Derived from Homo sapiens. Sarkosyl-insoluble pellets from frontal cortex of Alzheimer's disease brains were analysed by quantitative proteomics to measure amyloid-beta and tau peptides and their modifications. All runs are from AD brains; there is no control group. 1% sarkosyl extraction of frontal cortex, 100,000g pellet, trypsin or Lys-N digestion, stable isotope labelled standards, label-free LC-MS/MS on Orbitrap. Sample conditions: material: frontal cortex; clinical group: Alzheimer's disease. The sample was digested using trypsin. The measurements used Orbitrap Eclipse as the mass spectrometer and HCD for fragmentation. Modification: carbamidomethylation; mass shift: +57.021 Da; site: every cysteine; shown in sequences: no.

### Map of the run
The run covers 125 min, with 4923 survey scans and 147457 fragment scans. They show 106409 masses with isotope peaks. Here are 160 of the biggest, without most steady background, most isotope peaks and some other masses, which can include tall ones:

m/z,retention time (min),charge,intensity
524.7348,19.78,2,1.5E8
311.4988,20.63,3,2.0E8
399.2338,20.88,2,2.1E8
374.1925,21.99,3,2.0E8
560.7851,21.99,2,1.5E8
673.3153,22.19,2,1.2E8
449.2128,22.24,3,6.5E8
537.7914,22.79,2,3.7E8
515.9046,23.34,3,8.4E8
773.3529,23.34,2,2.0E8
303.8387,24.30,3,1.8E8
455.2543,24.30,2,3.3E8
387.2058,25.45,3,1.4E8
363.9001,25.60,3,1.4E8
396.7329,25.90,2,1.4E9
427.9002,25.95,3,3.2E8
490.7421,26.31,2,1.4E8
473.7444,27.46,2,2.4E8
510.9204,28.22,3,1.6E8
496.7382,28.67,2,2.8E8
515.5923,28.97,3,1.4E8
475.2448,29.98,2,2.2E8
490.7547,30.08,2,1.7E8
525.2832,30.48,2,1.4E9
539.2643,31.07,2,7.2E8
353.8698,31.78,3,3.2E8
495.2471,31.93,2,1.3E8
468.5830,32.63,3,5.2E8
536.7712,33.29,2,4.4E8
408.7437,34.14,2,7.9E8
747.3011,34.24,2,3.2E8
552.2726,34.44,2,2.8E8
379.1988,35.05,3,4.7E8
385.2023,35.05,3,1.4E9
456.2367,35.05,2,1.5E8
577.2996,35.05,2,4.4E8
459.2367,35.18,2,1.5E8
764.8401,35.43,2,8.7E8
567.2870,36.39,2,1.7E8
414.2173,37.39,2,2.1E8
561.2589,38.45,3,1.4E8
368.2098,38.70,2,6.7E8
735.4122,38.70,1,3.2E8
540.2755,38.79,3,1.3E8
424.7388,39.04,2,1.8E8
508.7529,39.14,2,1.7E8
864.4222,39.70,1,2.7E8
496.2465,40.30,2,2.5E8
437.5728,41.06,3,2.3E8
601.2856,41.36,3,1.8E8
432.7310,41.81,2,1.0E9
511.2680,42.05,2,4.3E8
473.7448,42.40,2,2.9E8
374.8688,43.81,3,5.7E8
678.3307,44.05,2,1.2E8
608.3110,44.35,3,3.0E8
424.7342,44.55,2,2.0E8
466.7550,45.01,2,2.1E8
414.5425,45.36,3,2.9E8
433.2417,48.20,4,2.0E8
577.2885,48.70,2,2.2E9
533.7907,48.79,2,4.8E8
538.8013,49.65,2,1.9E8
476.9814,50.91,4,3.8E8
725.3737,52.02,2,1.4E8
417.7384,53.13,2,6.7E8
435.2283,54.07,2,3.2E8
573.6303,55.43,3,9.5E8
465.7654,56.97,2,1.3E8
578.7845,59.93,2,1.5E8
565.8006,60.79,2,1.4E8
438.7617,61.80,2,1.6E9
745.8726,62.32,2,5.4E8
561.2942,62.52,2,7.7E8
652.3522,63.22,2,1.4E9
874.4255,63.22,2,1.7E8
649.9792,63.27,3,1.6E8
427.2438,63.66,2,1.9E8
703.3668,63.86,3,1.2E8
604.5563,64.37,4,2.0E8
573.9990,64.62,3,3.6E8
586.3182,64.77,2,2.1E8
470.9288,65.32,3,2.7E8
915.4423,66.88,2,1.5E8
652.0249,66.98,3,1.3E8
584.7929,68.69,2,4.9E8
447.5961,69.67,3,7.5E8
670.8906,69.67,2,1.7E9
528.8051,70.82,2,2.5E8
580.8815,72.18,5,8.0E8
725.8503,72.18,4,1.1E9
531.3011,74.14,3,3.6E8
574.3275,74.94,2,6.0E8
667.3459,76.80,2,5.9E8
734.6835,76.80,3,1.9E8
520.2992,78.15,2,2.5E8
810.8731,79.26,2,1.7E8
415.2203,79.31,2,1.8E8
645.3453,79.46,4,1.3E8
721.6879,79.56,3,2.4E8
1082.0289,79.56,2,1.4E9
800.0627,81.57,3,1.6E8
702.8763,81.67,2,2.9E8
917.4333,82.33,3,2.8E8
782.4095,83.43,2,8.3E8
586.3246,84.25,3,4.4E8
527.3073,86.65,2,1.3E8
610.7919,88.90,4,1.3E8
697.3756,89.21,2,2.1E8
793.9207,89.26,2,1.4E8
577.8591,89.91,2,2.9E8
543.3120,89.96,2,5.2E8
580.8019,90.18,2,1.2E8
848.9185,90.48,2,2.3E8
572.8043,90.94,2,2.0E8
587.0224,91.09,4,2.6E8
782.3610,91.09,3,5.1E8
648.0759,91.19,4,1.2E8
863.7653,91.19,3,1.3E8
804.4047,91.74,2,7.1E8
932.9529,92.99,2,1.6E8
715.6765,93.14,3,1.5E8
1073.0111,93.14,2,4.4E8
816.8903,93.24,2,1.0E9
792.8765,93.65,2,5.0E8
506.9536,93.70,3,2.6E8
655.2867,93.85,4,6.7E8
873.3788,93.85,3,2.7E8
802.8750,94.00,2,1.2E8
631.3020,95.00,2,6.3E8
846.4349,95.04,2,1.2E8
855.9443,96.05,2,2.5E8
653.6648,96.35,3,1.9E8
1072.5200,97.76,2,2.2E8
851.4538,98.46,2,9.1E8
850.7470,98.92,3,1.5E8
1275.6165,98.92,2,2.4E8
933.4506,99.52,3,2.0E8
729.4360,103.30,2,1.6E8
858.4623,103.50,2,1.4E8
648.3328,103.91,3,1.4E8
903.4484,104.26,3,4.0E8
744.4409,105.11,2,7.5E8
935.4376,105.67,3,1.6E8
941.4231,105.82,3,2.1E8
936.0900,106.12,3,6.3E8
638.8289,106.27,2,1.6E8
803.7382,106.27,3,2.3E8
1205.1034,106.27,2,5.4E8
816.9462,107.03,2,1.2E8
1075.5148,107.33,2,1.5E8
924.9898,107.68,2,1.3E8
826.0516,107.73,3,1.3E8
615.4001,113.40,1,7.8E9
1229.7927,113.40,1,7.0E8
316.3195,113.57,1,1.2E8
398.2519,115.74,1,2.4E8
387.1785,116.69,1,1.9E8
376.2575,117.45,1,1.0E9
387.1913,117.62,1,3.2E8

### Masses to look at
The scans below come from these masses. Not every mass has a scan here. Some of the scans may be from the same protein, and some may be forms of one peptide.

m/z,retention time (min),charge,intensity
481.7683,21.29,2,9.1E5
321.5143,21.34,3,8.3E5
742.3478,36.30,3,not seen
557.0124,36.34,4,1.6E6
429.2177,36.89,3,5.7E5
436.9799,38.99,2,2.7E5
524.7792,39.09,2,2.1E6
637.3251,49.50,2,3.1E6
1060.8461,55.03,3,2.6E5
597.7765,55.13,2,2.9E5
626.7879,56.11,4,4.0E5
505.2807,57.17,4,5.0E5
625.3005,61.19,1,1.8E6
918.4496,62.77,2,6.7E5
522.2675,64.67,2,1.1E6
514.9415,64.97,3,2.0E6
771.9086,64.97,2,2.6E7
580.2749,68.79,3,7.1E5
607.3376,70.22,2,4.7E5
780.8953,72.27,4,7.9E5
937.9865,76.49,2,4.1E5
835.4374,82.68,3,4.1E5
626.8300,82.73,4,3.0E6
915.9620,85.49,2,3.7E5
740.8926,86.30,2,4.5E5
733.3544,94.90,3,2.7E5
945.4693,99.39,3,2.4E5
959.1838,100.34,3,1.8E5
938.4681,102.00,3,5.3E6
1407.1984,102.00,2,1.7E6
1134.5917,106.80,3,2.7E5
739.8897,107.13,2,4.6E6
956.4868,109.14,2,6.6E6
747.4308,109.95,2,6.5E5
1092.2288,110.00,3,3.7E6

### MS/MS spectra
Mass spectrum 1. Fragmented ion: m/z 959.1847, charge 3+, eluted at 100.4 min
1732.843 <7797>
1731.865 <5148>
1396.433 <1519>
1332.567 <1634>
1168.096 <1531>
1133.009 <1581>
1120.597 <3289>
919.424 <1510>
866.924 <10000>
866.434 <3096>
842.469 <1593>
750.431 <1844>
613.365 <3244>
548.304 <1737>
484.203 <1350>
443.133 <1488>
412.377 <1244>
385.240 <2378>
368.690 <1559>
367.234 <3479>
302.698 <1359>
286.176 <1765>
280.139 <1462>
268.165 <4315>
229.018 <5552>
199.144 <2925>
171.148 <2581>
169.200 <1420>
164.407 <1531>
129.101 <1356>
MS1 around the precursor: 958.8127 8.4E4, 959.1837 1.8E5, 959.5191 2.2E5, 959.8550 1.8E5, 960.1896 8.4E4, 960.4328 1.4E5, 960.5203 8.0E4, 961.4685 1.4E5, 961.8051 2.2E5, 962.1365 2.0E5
Annotation:
613.365	y5
750.431	y6
1120.597	y9
1731.865	y14
866.434	y14²⁺
1168.096	y19²⁺
199.144	b2
286.176	b3
385.240	b4
268.165	b3-H2O
367.234	b4-H2O
171.148	a2
484.203	PQEE internal
Candidates:
1. VVSVVGITYLLPQEEQPLCHPIVER, high, 90%

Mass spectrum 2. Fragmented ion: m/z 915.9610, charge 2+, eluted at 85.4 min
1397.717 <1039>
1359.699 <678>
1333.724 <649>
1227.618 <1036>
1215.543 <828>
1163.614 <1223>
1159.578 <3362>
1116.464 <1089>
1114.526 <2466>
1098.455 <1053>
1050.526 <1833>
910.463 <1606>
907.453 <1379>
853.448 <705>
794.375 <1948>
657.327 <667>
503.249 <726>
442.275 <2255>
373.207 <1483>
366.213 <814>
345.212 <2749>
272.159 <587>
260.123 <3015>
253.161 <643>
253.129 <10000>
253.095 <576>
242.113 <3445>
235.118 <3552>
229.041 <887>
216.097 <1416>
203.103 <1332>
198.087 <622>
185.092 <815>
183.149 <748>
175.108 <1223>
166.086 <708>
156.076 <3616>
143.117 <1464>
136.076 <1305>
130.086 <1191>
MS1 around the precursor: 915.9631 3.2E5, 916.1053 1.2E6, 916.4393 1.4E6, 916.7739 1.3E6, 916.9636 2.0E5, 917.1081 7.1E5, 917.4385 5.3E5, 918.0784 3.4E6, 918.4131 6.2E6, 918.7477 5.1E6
Annotation:
442.275	y4
853.448	y8
910.463	y9
1114.526	y11
1227.618	y12
1397.717	y14
216.097	b2
1050.526	y11-CH4SO
1163.614	y12-CH4SO
1333.724	y14-CH4SO
198.087	b2-H2O
907.453	precursor-NH3²⁺
Candidates:
1. NTAFGLLGM(ox)GPEGQPLGR, high, 90%

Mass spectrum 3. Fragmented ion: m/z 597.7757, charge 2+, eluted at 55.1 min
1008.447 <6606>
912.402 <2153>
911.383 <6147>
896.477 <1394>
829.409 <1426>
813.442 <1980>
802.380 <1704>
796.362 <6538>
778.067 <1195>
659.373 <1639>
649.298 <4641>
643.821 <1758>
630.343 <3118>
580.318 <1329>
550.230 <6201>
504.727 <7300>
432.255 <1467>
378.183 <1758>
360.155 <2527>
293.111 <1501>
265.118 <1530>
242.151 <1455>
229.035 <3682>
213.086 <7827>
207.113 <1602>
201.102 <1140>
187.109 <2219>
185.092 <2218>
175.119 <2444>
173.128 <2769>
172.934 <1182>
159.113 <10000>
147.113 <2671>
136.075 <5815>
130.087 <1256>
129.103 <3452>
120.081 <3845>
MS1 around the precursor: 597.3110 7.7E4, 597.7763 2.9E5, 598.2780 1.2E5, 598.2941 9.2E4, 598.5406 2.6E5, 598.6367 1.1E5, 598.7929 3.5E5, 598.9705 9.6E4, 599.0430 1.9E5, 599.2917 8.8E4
Annotation:
147.113	y1
378.183	y3
550.230	y5
649.298	y6
796.362	y7
1008.447	y9
504.727	y9²⁺
187.109	b2
129.103	y1-H2O
130.087	y1-NH3
159.113	a2
185.092	PD-CO internal
213.086	PD internal
360.155	PDF internal
120.081	F immonium
Candidates:
1. SVPDFVGDACK, very high, 99%

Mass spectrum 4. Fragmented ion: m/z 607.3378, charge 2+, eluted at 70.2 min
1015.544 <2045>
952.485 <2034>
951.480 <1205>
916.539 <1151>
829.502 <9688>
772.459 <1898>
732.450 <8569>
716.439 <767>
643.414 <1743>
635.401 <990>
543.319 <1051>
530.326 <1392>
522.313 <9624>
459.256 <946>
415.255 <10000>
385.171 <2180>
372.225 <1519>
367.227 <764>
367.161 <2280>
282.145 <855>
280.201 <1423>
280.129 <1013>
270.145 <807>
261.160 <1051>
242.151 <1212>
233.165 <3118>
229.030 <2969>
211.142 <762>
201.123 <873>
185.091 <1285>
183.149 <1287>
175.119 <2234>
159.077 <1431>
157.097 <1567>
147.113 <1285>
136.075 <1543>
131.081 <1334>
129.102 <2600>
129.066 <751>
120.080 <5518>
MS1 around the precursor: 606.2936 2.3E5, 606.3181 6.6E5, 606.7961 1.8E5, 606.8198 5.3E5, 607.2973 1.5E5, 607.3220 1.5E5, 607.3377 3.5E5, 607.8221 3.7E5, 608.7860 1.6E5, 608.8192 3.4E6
Annotation:
175.119	y1
522.313	y4
635.401	y5
732.450	y6
829.502	y7
415.255	y7²⁺
916.539	y8
385.171	b4
280.129	b3-H2O
367.161	b4-H2O
270.145	a3
157.097	SP-CO internal
183.149	PI-CO internal
185.091	SP internal
211.142	PI internal
282.145	SPP internal
Candidates:
1. (pyro)-QSVSPPIPHLR, very high, 99%

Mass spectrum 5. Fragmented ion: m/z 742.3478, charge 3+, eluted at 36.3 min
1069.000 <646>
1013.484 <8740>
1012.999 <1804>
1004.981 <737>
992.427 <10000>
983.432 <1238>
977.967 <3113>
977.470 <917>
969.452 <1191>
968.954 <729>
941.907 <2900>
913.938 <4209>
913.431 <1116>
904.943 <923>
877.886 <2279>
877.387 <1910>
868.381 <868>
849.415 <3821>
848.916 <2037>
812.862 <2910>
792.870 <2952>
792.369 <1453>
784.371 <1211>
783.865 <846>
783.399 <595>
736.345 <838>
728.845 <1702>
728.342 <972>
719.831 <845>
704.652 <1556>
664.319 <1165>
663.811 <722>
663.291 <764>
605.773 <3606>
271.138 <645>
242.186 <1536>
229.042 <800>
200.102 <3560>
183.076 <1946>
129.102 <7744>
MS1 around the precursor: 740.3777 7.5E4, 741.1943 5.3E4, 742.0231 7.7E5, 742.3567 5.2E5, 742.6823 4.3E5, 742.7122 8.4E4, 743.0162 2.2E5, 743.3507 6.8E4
Annotation:
605.773	y10²⁺
663.291	y11²⁺
719.831	y12²⁺
812.862	y14²⁺
877.387	y15²⁺
941.907	y16²⁺
992.427	y17²⁺
704.652	y18³⁺
242.186	b2
868.381	y15-H2O²⁺
983.432	y17-H2O²⁺
736.345	precursor-H2O³⁺
877.886	y15²⁺+i
Candidates:
1. LKTEEGEIDYSAEEGENRR, high, 90%

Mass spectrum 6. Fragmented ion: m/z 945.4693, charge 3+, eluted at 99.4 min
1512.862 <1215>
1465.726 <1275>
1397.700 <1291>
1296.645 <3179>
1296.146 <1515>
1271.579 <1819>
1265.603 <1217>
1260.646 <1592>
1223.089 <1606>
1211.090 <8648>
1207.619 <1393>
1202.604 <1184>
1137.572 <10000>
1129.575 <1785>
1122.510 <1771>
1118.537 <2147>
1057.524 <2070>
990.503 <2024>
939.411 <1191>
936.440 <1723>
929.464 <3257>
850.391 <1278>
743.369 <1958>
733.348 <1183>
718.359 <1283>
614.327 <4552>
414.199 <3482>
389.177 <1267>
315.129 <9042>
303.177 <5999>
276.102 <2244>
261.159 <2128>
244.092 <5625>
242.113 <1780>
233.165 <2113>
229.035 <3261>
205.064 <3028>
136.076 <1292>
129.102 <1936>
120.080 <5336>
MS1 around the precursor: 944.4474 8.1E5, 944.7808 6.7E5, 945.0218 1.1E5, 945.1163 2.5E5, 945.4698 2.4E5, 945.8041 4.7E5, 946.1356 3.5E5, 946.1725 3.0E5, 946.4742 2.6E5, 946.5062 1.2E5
Annotation:
303.177	y2
614.327	y5
743.369	y6
929.464	y8
1057.524	y9
1137.572	y21²⁺
1211.090	y22²⁺
1260.646	y23²⁺
1296.146	y24²⁺
244.092	b2
315.129	b3
414.199	b4
1202.604	y22-NH3²⁺
120.080	F immonium
1296.645	y24²⁺+i
Candidates:
1. DQAVFPQNGLVVSSVDVQSVEPVDQR and a sodium ion in place of a proton (+21.982 Da), position not fixed by the fragments, low, 40%

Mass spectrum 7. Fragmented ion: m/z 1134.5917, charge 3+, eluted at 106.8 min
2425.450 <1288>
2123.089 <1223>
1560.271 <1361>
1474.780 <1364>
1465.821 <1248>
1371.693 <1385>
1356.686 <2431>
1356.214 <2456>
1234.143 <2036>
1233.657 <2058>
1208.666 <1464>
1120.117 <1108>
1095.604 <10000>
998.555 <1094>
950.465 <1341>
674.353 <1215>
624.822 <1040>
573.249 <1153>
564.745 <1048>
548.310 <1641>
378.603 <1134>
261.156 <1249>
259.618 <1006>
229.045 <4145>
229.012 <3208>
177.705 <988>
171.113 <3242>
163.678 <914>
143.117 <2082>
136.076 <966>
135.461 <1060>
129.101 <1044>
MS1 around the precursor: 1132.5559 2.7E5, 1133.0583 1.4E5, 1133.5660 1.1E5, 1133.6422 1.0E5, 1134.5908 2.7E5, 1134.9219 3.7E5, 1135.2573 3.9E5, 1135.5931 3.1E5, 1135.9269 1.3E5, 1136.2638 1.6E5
Annotation:
261.156	y2
998.555	y9
1095.604	y10
548.310	y10²⁺
1208.666	y11
1465.821	y13
1233.657	y21²⁺
171.113	b2
129.101	y1-H2O
674.353	b7-H2O
143.117	a2
136.076	Y immonium
Candidates:
1. AVIGSTYMLTQDEVLWEKELPPGVEELLNK, low, 60%

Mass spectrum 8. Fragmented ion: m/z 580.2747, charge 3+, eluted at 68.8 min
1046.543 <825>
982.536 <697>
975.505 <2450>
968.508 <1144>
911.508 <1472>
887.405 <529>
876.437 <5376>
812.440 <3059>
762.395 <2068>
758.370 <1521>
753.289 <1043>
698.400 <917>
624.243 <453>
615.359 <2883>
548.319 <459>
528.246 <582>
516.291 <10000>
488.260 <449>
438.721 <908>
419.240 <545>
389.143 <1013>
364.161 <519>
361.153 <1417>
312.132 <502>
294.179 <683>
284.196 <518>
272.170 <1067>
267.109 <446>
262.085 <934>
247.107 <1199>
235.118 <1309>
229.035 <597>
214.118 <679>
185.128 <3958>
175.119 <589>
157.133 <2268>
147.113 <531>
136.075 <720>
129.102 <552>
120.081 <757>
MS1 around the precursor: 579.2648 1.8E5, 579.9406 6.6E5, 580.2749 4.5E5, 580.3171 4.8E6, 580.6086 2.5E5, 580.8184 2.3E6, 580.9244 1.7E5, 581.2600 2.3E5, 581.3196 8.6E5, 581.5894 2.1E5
Annotation: none
Candidates: unknown

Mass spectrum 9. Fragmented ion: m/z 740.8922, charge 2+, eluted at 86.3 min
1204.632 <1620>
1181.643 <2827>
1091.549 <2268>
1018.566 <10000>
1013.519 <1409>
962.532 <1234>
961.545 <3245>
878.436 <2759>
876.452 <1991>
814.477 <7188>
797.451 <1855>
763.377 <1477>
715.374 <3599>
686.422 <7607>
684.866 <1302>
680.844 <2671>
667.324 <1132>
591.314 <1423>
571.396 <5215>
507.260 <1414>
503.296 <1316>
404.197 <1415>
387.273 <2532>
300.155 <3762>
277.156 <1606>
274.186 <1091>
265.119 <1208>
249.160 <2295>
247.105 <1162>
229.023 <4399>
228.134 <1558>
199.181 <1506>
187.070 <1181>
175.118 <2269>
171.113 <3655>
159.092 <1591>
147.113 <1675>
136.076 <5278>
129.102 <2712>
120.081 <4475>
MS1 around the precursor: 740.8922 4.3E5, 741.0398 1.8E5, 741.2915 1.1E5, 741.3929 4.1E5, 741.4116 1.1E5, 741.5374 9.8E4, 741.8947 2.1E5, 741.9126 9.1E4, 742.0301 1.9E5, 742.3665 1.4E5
Annotation:
175.118	y1
503.296	y5
715.374	y7
878.436	y8
1091.549	y10
1204.632	y11
277.156	b2
249.160	a2
136.076	Y immonium
Candidates:
1. YLLNVYPDGLTGR, very high, 99%

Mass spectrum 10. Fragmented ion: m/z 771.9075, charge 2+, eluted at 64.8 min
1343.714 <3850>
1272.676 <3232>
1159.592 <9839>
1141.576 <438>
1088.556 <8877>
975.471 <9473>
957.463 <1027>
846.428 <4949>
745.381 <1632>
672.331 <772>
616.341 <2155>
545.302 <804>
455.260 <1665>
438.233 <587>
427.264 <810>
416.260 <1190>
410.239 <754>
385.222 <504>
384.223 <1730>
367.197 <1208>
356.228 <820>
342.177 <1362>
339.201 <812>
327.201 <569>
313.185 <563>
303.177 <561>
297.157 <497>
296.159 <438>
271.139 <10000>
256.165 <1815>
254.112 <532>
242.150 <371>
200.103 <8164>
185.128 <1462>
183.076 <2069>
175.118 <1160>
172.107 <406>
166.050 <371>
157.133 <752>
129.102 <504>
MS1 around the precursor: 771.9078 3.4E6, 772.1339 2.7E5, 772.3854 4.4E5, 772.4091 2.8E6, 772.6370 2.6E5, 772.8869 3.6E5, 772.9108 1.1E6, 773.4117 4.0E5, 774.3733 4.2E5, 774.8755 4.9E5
Annotation:
175.118	y1
303.177	y2
416.260	y3
545.302	y4
616.341	y5
745.381	y6
846.428	y7
975.471	y8
1088.556	y9
1159.592	y10
1272.676	y11
1343.714	y12
200.103	b2
271.139	b3
384.223	b4
455.260	b5
957.463	y8-H2O
1141.576	y10-H2O
183.076	b2-NH3
254.112	b3-NH3
367.197	b4-NH3
438.233	b5-NH3
172.107	a2
356.228	a4
427.264	a5
157.133	AL-CO internal
185.128	AL internal
242.150	LQ internal
256.165	ALA internal
313.185	QAL internal
Candidates:
1. AQALAIETEAELQR, very high, 99%

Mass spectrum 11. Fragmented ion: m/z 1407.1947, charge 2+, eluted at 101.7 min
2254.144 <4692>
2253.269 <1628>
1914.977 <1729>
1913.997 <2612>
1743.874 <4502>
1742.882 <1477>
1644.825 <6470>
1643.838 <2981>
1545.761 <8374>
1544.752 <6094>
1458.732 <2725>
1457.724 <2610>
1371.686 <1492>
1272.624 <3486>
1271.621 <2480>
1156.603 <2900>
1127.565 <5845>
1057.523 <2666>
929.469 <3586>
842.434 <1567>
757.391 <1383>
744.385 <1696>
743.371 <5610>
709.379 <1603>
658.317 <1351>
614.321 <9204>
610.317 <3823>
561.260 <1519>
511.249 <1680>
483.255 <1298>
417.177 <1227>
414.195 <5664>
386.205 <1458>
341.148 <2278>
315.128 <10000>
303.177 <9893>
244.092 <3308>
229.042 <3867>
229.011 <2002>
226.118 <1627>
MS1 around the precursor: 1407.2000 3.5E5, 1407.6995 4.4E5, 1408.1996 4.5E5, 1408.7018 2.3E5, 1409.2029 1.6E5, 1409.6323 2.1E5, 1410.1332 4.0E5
Annotation:
303.177	y2
614.321	y5
743.371	y6
842.434	y7
929.469	y8
1057.523	y9
1156.603	y10
1271.621	y11
1457.724	y13
1544.752	y14
1643.838	y15
1742.882	y16
244.092	b2
315.128	b3
414.195	b4
561.260	b5
658.317	b6
386.205	a4
226.118	PQ internal
341.148	PQN(deam) internal
511.249	PQN(deam)GL internal
610.317	PQN(deam)GLV internal
1272.624	y11+i
1458.732	y13+i
1545.761	y14+i
Candidates:
1. DQAVFPQN(deam)GLVVSSVDVQSVEPVDQR, high, 85%
2. DQAVFPQ(deam)NGLVVSSVDVQSVEPVDQR, very low, 5%

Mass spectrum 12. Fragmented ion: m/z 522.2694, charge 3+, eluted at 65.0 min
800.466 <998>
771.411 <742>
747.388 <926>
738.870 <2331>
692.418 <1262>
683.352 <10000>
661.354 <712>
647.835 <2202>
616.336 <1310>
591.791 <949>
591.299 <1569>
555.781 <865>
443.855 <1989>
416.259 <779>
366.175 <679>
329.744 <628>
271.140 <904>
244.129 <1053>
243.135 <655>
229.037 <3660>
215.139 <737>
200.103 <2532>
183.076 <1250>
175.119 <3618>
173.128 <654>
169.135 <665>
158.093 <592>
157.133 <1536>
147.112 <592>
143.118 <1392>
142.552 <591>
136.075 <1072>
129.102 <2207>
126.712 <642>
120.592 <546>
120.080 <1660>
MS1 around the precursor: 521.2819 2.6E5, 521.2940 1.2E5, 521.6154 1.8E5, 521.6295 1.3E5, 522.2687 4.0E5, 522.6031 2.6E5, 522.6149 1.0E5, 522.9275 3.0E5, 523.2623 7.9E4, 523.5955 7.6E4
Relative to scan 10, this peptide measures about 21.99 Da heavier. Shared peaks include scan 10's b2, b3, y1, y3 and y5.
Annotation:
175.119	y1
416.259	y3
616.336	y5
555.781	y9²⁺
591.299	y10²⁺
647.835	y11²⁺
683.352	y12²⁺
747.388	y13²⁺
200.103	b2
271.140	b3
158.093	y1-NH3
738.870	y13-NH3²⁺
183.076	b2-NH3
215.139	EL-CO internal
243.135	EL internal
Candidates:
1. AQALAIETEAELQR plus a sodium ion in place of a proton (+21.982 Da), site not determined, high, 90%

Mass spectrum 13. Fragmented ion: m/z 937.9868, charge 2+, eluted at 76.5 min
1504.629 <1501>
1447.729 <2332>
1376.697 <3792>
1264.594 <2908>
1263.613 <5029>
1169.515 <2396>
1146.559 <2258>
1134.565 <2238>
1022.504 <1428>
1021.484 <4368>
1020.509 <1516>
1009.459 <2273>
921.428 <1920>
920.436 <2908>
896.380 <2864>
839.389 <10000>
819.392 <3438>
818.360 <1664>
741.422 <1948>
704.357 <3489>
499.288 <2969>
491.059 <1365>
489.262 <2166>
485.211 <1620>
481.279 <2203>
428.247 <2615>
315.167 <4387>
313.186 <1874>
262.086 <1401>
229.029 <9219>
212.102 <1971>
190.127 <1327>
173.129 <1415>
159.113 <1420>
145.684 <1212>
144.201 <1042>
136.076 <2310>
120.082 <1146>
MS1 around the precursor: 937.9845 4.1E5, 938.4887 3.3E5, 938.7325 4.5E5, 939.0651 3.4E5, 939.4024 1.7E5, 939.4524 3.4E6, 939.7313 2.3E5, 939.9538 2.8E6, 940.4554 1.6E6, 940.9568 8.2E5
Annotation:
489.262	y5
704.357	y7
819.392	y8
920.436	y9
1021.484	y10
1134.565	y11
1263.613	y12
1376.697	y13
1447.729	y14
315.167	b3
428.247	b4
499.288	b5
741.422	b7
481.279	b5-H2O
159.113	a2
313.186	QLA internal
Candidates:
1. SVQLAIEITTN(deam)SQEAAAK, very high, 98%

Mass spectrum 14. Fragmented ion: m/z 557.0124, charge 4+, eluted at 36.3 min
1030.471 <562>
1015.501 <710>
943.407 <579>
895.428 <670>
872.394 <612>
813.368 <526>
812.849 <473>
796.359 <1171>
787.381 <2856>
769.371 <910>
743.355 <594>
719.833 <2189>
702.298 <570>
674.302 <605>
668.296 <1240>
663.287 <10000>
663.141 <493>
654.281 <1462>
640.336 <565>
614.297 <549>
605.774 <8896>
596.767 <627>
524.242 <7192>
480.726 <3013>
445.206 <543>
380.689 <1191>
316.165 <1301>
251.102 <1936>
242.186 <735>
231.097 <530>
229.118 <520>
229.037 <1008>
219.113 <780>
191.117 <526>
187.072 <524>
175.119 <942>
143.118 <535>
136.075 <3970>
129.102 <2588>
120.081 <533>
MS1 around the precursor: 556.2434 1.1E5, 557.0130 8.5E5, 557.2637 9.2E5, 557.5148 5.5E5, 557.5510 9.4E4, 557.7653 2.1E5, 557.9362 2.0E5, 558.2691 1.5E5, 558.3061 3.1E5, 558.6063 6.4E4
Same neutral mass as scan 5, at another charge and at about the same time. Recurring here: that scan's b2, y10²⁺, y11²⁺, y12²⁺ and y14²⁺.
Annotation:
175.119	y1
316.165	y5²⁺
380.689	y6²⁺
445.206	y7²⁺
480.726	y8²⁺
524.242	y9²⁺
605.774	y10²⁺
663.287	y11²⁺
719.833	y12²⁺
812.849	y14²⁺
242.186	b2
787.381	b7
1015.501	b9
614.297	y5-NH3
743.355	y6-NH3
872.394	y7-NH3
943.407	y8-NH3
596.767	y10-H2O²⁺
654.281	y11-H2O²⁺
640.336	b6-H2O
769.371	b7-H2O
187.072	EG internal
229.118	ID internal
231.097	TE internal
251.102	YS internal
136.075	Y immonium
Candidates:
1. LKTEEGEIDYSAEEGENRR, very high, 98%

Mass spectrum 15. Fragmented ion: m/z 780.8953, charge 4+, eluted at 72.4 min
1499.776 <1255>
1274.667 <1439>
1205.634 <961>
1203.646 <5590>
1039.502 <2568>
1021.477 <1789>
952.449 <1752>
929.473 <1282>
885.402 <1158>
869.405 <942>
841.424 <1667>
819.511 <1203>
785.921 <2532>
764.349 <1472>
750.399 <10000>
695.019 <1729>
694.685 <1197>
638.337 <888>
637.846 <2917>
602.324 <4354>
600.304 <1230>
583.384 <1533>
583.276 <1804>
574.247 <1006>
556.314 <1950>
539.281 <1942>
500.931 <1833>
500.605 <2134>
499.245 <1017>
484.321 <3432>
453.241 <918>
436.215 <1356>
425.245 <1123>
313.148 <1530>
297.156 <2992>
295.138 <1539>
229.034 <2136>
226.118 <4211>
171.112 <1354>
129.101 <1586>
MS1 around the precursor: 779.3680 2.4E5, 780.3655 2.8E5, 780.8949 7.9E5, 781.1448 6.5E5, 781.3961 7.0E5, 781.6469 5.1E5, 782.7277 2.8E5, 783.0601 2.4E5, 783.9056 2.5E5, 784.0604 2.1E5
Annotation:
484.321	y4
583.384	y5
819.511	y7
1203.646	y11
602.324	y11²⁺
1274.667	y12
637.846	y12²⁺
1499.776	y14
750.399	y14²⁺
500.605	y14³⁺
785.921	y15²⁺
694.685	y20³⁺
171.112	b2
499.245	b6
952.449	b11
1039.502	b12
841.424	y16-NH3²⁺
297.156	b4-H2O
764.349	b9-H2O
1021.477	b12-H2O
226.118	PQ internal
295.138	SPQ-H2O internal
313.148	SPQ internal
583.276	PQSAQA internal
695.019	y20³⁺+i
Candidates:
1. VASGPSPGEGISPQSAQAPQAPGDN(deam)HVVPVLR, high, 85%

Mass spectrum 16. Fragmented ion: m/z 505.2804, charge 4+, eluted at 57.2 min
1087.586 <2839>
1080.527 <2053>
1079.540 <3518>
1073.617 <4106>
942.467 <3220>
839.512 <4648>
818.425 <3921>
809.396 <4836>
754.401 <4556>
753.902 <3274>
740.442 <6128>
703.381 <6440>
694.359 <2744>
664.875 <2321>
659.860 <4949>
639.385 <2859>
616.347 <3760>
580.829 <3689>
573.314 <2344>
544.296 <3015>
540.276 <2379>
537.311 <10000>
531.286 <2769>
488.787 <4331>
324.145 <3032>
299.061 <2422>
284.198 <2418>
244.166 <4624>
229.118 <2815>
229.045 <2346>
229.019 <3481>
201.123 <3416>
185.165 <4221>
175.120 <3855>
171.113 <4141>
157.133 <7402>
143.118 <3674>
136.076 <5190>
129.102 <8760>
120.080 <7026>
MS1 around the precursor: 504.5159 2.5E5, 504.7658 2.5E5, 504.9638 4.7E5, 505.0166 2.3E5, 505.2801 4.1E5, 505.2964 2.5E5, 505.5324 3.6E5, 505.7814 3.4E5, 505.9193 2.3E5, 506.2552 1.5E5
Annotation:
175.120	y1
639.385	y5
740.442	y6
839.512	y7
488.787	y8²⁺
1073.617	y9
537.311	y9²⁺
580.829	y10²⁺
616.347	y11²⁺
659.860	y12²⁺
703.381	y13²⁺
753.902	y14²⁺
818.425	y15²⁺
171.113	b2
284.198	b3
143.118	a2
201.123	VT internal
229.118	VE internal
754.401	y14²⁺+i
Candidates:
1. LGLVETSSASPHVTHITIR, very high, 99%

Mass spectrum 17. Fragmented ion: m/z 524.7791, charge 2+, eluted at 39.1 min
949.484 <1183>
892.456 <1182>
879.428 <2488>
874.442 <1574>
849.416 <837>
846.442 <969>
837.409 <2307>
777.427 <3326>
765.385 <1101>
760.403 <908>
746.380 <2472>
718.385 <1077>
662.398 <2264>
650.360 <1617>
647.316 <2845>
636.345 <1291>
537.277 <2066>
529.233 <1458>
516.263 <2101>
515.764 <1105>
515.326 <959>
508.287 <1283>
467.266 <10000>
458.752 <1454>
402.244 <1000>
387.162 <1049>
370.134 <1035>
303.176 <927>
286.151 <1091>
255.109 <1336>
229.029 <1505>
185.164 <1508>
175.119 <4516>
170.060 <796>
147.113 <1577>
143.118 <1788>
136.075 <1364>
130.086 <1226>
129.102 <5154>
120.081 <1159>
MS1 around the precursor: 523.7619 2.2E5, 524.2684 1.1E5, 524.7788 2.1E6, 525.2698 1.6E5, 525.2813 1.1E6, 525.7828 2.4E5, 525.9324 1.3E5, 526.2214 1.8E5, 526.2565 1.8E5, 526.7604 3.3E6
Annotation:
175.119	y1
303.176	y2
402.244	y3
515.326	y4
662.398	y5
777.427	y6
467.266	y7²⁺
387.162	b3
647.316	b5
746.380	b6
874.442	b7
286.151	y2-NH3
760.403	y6-NH3
458.752	y7-NH3²⁺
255.109	b2-NH3
370.134	b3-NH3
718.385	a6
846.442	a7
516.263	precursor-NH3²⁺
120.081	F immonium
Candidates:
1. DRDFLVQR, very high, 99%

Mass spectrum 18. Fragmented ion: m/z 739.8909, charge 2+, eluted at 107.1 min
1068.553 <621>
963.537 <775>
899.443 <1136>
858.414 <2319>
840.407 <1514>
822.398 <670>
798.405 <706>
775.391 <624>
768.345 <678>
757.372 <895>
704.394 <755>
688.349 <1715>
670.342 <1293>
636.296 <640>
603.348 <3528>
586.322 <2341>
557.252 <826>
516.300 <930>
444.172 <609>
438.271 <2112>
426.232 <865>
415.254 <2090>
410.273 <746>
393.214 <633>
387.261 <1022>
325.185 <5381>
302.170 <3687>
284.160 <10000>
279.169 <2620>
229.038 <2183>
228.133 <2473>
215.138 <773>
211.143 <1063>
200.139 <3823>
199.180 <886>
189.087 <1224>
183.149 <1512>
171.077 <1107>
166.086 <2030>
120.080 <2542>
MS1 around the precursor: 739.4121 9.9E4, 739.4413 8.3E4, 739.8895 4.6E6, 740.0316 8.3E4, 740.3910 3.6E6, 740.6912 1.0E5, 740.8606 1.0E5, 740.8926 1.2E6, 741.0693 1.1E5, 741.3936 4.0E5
Annotation:
166.086	y1
279.169	y2
393.214	y3
603.348	y5
704.394	y6
189.087	b2
302.170	b3
415.254	b4
516.300	b5
688.349	b7
586.322	y5-NH3
171.077	b2-H2O
284.160	b3-H2O
670.342	b7-H2O
757.372	b8-H2O
858.414	b9-H2O
1068.553	b11-H2O
387.261	a4
183.149	PI-CO internal
200.139	IN-CO internal
211.143	PI internal
215.138	TL internal
228.133	IN internal
325.185	PIN internal
426.232	TPIN internal
438.271	PINL internal
120.080	F immonium
Candidates:
1. STLITDGSTPINLF, very high, 99%

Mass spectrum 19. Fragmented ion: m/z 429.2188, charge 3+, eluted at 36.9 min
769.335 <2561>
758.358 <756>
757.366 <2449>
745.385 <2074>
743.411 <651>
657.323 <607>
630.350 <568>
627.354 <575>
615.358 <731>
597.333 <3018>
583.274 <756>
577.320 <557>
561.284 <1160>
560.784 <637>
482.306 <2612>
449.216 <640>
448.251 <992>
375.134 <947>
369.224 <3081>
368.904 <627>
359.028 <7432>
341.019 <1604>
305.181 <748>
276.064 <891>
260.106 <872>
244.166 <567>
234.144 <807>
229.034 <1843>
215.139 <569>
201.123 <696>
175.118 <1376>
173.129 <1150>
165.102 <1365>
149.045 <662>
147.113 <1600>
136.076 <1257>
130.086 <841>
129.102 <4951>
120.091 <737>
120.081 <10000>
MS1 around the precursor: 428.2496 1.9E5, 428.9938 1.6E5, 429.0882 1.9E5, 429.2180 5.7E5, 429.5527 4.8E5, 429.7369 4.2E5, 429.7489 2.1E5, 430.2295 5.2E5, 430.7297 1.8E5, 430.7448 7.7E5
Annotation:
147.113	y1
234.144	y2
305.181	y3
583.274	y5
769.335	y7
449.216	y8²⁺
129.102	y1-H2O
130.086	y1-NH3
560.784	y10-H2O²⁺
120.081	F immonium
136.076	Y immonium
Candidates:
1. FQLKGEYDASK, very high, 99%

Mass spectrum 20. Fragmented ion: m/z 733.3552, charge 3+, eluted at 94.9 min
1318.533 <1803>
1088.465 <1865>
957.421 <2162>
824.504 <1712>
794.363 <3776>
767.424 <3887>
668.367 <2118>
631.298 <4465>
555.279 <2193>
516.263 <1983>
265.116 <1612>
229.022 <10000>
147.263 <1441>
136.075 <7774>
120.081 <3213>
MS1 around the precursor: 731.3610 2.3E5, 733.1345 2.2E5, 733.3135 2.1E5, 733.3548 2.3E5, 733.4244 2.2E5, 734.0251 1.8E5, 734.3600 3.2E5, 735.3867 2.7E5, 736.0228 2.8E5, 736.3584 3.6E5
Annotation:
516.263	y4
631.298	y5
794.363	y6
957.421	y7
1088.465	y8
1318.533	y10
555.279	b5
668.367	b6
767.424	b7
120.081	F immonium
136.075	Y immonium
Candidates:
1. IPTDQIVLTEMYYDGFHR, very high, 99%

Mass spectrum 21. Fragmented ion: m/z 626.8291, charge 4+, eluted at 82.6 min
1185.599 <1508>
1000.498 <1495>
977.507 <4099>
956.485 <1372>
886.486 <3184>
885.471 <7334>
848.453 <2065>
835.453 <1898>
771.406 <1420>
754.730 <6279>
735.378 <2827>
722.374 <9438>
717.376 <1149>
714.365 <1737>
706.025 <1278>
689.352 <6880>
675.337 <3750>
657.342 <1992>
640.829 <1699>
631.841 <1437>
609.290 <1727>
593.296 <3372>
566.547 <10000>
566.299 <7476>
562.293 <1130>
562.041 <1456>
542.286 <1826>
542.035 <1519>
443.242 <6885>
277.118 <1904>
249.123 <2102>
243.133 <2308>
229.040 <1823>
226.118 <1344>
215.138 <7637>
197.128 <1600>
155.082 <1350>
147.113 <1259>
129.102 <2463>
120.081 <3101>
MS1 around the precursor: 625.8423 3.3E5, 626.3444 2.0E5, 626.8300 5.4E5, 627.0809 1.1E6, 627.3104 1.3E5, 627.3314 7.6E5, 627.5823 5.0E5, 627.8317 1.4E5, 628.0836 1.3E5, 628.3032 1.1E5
Annotation:
147.113	y1
675.337	y6
885.471	y8
443.242	y8²⁺
1000.498	y9
1185.599	y11
593.296	y11²⁺
657.342	y12²⁺
714.365	y13²⁺
956.485	y17²⁺
542.035	y20⁴⁺
754.730	y21³⁺
566.299	y21⁴⁺
243.133	b2
722.374	b7
129.102	y1-H2O
771.406	y7-NH3
215.138	a2
155.082	PG internal
609.290	PPGVEE internal
542.286	y20⁴⁺+i
566.547	y21⁴⁺+i
Candidates:
1. ELPPGVEELLNKGQDPLADRGEK, high, 90%

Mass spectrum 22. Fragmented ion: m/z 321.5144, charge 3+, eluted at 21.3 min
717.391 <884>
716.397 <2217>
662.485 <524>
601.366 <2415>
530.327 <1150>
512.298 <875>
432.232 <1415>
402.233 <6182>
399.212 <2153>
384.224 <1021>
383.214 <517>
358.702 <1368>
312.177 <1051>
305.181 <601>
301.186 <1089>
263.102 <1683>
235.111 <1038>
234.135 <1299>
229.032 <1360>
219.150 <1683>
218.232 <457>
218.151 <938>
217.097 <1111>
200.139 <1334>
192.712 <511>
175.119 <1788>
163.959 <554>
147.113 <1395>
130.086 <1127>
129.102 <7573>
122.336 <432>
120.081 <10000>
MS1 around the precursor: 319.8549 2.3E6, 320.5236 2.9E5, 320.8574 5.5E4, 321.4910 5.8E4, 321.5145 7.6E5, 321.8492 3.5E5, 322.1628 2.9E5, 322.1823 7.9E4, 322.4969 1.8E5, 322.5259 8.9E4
Annotation:
147.113	y1
218.151	y2
305.181	y3
402.233	y4
530.327	y5
601.366	y6
301.186	y6²⁺
716.397	y7
358.702	y7²⁺
432.232	y8²⁺
129.102	y1-H2O
130.086	y1-NH3
200.139	y2-H2O
384.224	y4-H2O
219.150	a2
263.102	FD internal
120.081	F immonium
Candidates:
1. VFDAKPSAK, very high, 99%

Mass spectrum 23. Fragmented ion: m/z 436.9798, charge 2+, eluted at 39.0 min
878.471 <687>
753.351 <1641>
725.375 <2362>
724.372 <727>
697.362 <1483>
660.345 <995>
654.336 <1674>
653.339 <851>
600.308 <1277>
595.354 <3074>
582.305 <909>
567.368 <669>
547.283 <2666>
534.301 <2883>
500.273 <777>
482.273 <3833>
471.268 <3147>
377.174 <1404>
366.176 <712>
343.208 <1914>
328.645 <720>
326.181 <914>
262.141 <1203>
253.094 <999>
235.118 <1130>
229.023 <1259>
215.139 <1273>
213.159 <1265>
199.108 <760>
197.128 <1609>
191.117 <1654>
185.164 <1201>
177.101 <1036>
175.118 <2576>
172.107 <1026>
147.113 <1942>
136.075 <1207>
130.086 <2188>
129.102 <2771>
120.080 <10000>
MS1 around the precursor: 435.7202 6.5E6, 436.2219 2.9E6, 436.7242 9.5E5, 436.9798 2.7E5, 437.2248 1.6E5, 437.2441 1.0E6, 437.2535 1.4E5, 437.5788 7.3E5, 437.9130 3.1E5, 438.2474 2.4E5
Annotation: none
Candidates: unknown

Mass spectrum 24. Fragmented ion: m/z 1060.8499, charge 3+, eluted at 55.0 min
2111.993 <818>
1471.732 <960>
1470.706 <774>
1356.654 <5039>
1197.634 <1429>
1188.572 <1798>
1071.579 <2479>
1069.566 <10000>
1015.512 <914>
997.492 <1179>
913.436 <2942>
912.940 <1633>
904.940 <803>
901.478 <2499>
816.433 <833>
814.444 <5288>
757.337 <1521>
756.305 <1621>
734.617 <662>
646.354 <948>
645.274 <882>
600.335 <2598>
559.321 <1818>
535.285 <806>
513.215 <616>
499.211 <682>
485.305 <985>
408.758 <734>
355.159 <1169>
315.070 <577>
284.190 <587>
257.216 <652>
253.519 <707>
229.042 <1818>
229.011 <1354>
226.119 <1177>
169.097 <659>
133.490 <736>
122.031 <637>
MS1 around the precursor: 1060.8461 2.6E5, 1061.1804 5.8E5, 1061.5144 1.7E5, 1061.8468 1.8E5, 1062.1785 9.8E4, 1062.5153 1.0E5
Annotation:
559.321	y5
646.354	y6
814.444	y8
901.478	y9
1069.566	y11
535.285	y11²⁺
1197.634	y12
1470.706	y15
912.940	y18²⁺
485.305	b5
600.335	b6
1188.572	b12
1356.654	b14
2111.993	b21
997.492	b10-NH3
169.097	PA internal
226.119	PQ internal
355.159	PQE internal
499.211	PQEGS internal
913.436	y18²⁺+i
Candidates:
1. KASVVDPSTESSPAPQEGSEQPASPASPLSSR, high, 90%

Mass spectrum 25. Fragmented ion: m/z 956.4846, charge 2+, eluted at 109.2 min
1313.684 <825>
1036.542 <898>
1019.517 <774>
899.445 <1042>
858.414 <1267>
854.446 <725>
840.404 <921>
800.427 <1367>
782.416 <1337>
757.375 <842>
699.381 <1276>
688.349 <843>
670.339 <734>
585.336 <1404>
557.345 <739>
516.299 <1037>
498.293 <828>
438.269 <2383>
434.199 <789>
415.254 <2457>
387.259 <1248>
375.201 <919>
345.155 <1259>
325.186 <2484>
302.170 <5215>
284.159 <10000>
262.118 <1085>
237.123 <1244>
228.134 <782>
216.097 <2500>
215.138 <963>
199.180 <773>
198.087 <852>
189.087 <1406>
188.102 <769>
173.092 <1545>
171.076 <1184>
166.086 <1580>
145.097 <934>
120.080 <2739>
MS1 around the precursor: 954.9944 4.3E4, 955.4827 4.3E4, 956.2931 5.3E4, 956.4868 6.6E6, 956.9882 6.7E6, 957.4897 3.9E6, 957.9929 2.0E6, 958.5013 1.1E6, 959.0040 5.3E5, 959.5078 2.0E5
Compared with scan 18, the neutral mass is about 433.19 Da heavier. Shared peaks include that scan's b2, b3, b4, b5, b7 and y1. Shifted by that mass: scan 18's y5 to 1036.542 (y9 here).
Annotation:
166.086	y1
237.123	y2
1036.542	y9
189.087	b2
302.170	b3
415.254	b4
516.299	b5
688.349	b7
1313.684	b13
434.199	y4-H2O
1019.517	y9-NH3
171.076	b2-H2O
284.159	b3-H2O
498.293	b5-H2O
670.339	b7-H2O
757.375	b8-H2O
858.414	b9-H2O
387.259	a4
145.097	TA-CO internal
173.092	TA internal
188.102	NT-CO internal
198.087	NT-H2O internal
215.138	TL internal
216.097	NT internal
228.134	IN internal
262.118	FN internal
325.186	PIN internal
375.201	NLF internal
438.269	PINL internal
585.336	PINLF internal
699.381	PINLFN internal
120.080	F immonium
Candidates:
1. STLITDGSTPINLFNTAF, very high, 99%

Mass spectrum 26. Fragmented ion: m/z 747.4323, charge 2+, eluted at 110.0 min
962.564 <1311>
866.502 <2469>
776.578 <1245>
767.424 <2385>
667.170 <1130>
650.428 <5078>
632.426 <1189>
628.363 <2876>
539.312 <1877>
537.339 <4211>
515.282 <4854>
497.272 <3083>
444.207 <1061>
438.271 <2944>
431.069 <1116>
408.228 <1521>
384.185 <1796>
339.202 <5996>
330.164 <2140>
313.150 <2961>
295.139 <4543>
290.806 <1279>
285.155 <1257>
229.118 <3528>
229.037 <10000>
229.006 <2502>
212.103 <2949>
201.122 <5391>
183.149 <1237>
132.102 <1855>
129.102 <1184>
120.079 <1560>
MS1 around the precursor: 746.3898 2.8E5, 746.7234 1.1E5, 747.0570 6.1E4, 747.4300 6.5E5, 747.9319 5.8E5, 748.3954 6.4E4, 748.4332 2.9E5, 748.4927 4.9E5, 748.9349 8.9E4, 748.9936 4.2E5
Annotation:
132.102	y1
515.282	y5
628.363	y6
229.118	b2
330.164	b3
767.424	b7
866.502	b8
497.272	y5-H2O
962.564	b9-NH3
201.122	a2
295.139	PNT-H2O internal
313.150	PNT internal
339.202	PLQ internal
384.185	PNTA internal
438.271	PLQV internal
537.339	PLQVV internal
Candidates:
1. DITPLQVVLPNTAL, high, 90%

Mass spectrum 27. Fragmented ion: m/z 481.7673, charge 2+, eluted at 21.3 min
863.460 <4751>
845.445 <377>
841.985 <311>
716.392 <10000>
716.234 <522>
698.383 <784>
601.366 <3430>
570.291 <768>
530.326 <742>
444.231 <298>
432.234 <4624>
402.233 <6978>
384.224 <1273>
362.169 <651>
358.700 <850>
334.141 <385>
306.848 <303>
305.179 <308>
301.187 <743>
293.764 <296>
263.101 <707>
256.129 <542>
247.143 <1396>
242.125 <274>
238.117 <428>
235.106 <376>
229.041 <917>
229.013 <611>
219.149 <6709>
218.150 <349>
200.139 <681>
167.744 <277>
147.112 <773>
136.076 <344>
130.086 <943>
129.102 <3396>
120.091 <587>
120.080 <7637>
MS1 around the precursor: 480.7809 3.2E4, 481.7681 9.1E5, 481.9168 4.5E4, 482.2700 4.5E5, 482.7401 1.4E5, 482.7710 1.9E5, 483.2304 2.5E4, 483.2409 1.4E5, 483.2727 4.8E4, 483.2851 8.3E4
Same neutral mass as scan 22, at another charge and at about the same time. Recurring here: scan 22's y3, y4, y5, y6, y6²⁺, y7, y7²⁺ and y8²⁺.
Annotation:
147.112	y1
218.150	y2
305.179	y3
402.233	y4
530.326	y5
601.366	y6
301.187	y6²⁺
716.392	y7
358.700	y7²⁺
863.460	y8
432.234	y8²⁺
247.143	b2
362.169	b3
129.102	y1-H2O
130.086	y1-NH3
200.139	y2-H2O
384.224	y4-H2O
698.383	y7-H2O
845.445	y8-H2O
219.149	a2
235.106	FD-CO internal
238.117	PSA-H2O internal
256.129	PSA internal
263.101	FD internal
334.141	FDA internal
120.080	F immonium
Candidates:
1. VFDAKPSAK, very high, 99%

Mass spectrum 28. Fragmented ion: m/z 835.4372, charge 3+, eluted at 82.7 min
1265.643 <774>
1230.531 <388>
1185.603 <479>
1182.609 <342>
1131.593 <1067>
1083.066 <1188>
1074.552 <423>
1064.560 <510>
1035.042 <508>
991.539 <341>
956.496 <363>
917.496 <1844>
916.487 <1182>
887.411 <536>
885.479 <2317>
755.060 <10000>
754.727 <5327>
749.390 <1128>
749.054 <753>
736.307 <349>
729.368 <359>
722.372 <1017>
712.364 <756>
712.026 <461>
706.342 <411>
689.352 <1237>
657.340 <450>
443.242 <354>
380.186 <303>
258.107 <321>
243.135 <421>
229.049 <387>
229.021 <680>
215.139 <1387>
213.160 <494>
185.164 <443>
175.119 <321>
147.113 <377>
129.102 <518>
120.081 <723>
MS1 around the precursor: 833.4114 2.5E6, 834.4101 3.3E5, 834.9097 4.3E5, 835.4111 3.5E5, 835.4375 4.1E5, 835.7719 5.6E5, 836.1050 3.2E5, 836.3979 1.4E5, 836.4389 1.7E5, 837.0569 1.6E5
Same neutral mass as scan 21, in a different charge state and at about the same time. Shared peaks include that scan's b2, b7, y1, y8, y8²⁺, y12²⁺, y17²⁺ and y21³⁺.
Annotation:
147.113	y1
885.479	y8
443.242	y8²⁺
657.340	y12²⁺
956.496	y17²⁺
1083.066	y20²⁺
1131.593	y21²⁺
754.727	y21³⁺
243.135	b2
722.372	b7
129.102	y1-H2O
1074.552	y20-NH3²⁺
215.139	a2
755.060	y21³⁺+i
Candidates:
1. ELPPGVEELLNKGQDPLADRGEK, high, 90%

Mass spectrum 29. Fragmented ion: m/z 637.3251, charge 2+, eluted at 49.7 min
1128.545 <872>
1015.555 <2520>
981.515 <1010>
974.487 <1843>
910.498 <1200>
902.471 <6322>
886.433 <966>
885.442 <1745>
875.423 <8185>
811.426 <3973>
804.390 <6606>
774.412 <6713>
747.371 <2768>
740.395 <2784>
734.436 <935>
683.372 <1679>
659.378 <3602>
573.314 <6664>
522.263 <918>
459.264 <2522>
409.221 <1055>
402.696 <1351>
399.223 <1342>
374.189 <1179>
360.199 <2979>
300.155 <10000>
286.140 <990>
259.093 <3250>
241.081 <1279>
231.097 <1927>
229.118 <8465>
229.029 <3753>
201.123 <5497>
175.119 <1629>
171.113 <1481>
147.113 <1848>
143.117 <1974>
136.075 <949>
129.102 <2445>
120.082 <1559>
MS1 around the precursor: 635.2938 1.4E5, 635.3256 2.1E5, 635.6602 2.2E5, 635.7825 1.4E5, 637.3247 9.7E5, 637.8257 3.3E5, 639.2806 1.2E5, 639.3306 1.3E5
Annotation:
147.113	y1
747.371	y6
374.189	y6²⁺
804.390	y7
402.696	y7²⁺
875.423	y8
974.487	y9
229.118	b2
300.155	b3
399.223	b4
129.102	y1-H2O
683.372	y6-CH4SO
740.395	y7-CH4SO
811.426	y8-CH4SO
910.498	y9-CH4SO
201.123	a2
143.117	AV-CO internal
171.113	AV internal
Candidates:
1. DLAVAGPEM(ox)QVK, moderate, 70%
2. DLAVAGP(ox)EMQVK, very low, 5%

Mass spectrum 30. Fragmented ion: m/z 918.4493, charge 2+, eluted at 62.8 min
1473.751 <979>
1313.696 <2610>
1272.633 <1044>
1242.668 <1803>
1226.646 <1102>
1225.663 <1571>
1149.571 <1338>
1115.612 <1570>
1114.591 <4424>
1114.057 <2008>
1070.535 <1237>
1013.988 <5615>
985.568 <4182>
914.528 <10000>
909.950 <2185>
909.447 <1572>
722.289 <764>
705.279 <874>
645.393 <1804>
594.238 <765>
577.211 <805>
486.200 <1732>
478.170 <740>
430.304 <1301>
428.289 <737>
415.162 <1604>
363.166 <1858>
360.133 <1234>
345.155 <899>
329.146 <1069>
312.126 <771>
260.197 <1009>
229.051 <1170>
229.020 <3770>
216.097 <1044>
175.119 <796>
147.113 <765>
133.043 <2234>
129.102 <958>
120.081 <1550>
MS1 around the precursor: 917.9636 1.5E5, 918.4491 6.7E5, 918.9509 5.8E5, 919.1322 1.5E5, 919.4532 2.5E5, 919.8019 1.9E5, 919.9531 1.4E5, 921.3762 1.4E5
Annotation:
147.113	y1
260.197	y2
430.304	y4
645.393	y6
914.528	y9
985.568	y10
1114.591	y11
1242.668	y12
1313.696	y13
1473.751	y14
216.097	b2
363.166	b3
594.238	b5
722.289	b6
129.102	y1-H2O
1225.663	y12-NH3
345.155	b3-H2O
577.211	b5-NH3
705.279	b6-NH3
909.447	precursor-H2O²⁺
909.950	precursor-NH3²⁺
329.146	AQE internal
360.133	CAQ internal
120.081	F immonium
133.043	C(cam) immonium
Candidates:
1. QSFCAQEAPTASQGLLK, very high, 99%

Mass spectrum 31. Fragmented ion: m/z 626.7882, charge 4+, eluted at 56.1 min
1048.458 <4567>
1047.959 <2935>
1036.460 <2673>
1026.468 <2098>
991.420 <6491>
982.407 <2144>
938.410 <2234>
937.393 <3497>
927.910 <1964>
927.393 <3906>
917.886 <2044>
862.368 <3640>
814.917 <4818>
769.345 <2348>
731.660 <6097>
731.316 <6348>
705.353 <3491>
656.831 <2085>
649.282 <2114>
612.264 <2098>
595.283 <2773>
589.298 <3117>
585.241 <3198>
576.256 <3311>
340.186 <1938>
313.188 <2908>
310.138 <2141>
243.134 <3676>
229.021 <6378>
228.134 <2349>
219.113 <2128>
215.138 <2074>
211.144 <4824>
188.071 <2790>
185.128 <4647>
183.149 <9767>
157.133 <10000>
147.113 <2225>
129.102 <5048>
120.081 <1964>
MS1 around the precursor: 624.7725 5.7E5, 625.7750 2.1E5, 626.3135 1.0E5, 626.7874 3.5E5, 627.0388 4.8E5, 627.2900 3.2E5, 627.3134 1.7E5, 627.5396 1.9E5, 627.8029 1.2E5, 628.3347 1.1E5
Annotation:
585.241	y5
937.393	y8
1036.460	y9
769.345	y13²⁺
862.368	y15²⁺
991.420	y17²⁺
1047.959	y18²⁺
731.316	y19³⁺
185.128	b2
313.188	b3
917.886	y16-H2O²⁺
982.407	y17-H2O²⁺
157.133	a2
340.186	PLE internal
1048.458	y18²⁺+i
Candidates:
1. ALQPLEEGEDEEKVSHQAGDHW, high, 90%

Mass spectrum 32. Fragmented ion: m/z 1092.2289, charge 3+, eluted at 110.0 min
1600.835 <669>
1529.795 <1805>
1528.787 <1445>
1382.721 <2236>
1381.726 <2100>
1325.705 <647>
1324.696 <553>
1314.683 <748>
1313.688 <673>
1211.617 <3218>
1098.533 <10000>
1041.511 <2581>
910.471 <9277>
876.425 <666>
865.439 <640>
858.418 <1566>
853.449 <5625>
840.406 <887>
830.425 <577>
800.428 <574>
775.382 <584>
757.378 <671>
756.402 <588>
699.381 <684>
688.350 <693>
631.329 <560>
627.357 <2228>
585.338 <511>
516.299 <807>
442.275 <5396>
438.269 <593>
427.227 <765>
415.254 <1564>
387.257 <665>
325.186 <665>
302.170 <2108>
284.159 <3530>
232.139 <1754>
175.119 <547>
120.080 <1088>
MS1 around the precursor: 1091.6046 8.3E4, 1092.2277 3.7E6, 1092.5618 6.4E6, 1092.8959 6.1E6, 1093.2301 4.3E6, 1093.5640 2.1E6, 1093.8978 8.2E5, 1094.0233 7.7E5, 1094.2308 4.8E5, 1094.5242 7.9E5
Relative to scan 25, the neutral mass is about 1362.71 Da heavier. Recurring here: that scan's b3, b4, b5, b7 and b13. Moved by the same mass: that scan's y1 to 1528.787 (y15 here).
Annotation:
175.119	y1
232.139	y2
442.275	y4
627.357	y6
756.402	y7
853.449	y8
427.227	y8²⁺
910.471	y9
1041.511	y10
1098.533	y11
1211.617	y12
1324.696	y13
1381.726	y14
1528.787	y15
302.170	b3
415.254	b4
516.299	b5
631.329	b6
688.350	b7
775.382	b8
876.425	b9
1313.688	b13
284.159	b3-H2O
858.418	b9-H2O
387.257	a4
325.186	PIN internal
438.269	PINL internal
585.338	PINLF internal
699.381	PINLFN internal
120.080	F immonium
1314.683	b13+i
1325.705	y13+i
1382.721	y14+i
1529.795	y15+i
Candidates:
1. STLITDGSTPINLFNTAFGLLGMGPEGQPLGR, very high, 99%

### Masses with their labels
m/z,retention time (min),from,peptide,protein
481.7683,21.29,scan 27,VFDAKPSAK,HNRNPLL
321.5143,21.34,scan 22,VFDAKPSAK,HNRNPLL
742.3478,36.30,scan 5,LKTEEGEIDYSAEEGENRR,HNRNPLL
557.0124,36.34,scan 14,LKTEEGEIDYSAEEGENRR,HNRNPLL
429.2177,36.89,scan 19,FQLKGEYDASK,HTATSF1
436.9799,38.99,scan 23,not assigned,-
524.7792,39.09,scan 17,DRDFLVQR,TBC1D9B (or a close relative)
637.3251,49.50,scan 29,DLAVAGPEM(ox)QVK (uncertain),"MVP, if the peptide is right"
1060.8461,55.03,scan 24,KASVVDPSTESSPAPQEGSEQPASPASPLSSR,TBC1D9B
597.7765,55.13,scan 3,SVPDFVGDACK,MVP
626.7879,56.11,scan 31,ALQPLEEGEDEEKVSHQAGDHW,MVP
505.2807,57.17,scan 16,LGLVETSSASPHVTHITIR,UBE3B
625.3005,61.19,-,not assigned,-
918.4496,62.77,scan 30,QSFCAQEAPTASQGLLK,TBC1D9B
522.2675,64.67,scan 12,AQALAIETEAELQR with a sodium ion in place of a proton (+21.982 Da) (unlocalised),MVP
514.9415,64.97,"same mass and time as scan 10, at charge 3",AQALAIETEAELQR,MVP
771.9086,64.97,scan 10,AQALAIETEAELQR,MVP
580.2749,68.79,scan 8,not assigned,-
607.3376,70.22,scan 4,(pyro)-QSVSPPIPHLR,TBC1D9B
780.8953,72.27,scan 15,VASGPSPGEGISPQSAQAPQAPGDN(deam)HVVPVLR,MVP
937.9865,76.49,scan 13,SVQLAIEITTN(deam)SQEAAAK,MVP
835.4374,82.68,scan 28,ELPPGVEELLNKGQDPLADRGEK,MVP
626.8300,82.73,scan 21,ELPPGVEELLNKGQDPLADRGEK,MVP
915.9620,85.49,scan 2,NTAFGLLGM(ox)GPEGQPLGR,MVP
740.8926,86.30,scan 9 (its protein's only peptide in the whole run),YLLNVYPDGLTGR,TBC1D25 (rests on one peptide)
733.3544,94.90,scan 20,IPTDQIVLTEMYYDGFHR,USP31
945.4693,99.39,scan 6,"DQAVFPQNGLVVSSVDVQSVEPVDQR plus a sodium ion in place of a proton (+21.982 Da), site not determined (only a guess)","MVP, if the peptide is right"
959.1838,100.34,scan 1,VVSVVGITYLLPQEEQPLCHPIVER,USP31
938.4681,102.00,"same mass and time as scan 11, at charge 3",DQAVFPQN(deam)GLVVSSVDVQSVEPVDQR (site uncertain),MVP
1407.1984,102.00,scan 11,DQAVFPQN(deam)GLVVSSVDVQSVEPVDQR (site uncertain),MVP
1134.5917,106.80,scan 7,AVIGSTYMLTQDEVLWEKELPPGVEELLNK (uncertain),"MVP, if the peptide is right"
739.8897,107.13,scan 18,STLITDGSTPINLF,MVP
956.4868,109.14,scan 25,STLITDGSTPINLFNTAF,MVP
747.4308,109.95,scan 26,DITPLQVVLPNTAL,MVP
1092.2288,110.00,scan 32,STLITDGSTPINLFNTAFGLLGMGPEGQPLGR,MVP

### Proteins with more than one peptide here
- Scans 1 and 20: 2 peptides of Ubiquitin carboxyl-terminal hydrolase 31 (USP31, Q70CQ4). These scans cover residues 359-376 and 517-541 of its 1352 residues.
- Scans 2, 3, 10, 11, 12, 13, 15, 18, 21, 25, 26, 28, 31 and 32: 12 peptides of Major vault protein (MVP, Q14764). These scans cover residues 108-121, 336-357, 418-440, 563-573, 624-649, 657-674, 748-761, 829-860 and 862-893 of its 893 residues. Scans 6, 7 and 29 may belong here too.
- Scans 4, 17, 24 and 30: 4 peptides of TBC1 domain family member 9B (TBC1D9B, Q66K14). These scans cover residues 382-389, 409-457 and 738-748 of its 1250 residues. 1 of the peptides could also come from a close relative.
- Scans 5, 14, 22 and 27: 2 peptides of Heterogeneous nuclear ribonucleoprotein L-like (HNRNPLL, Q8WVV9). These scans cover residues 25-43 and 487-495 of its 542 residues.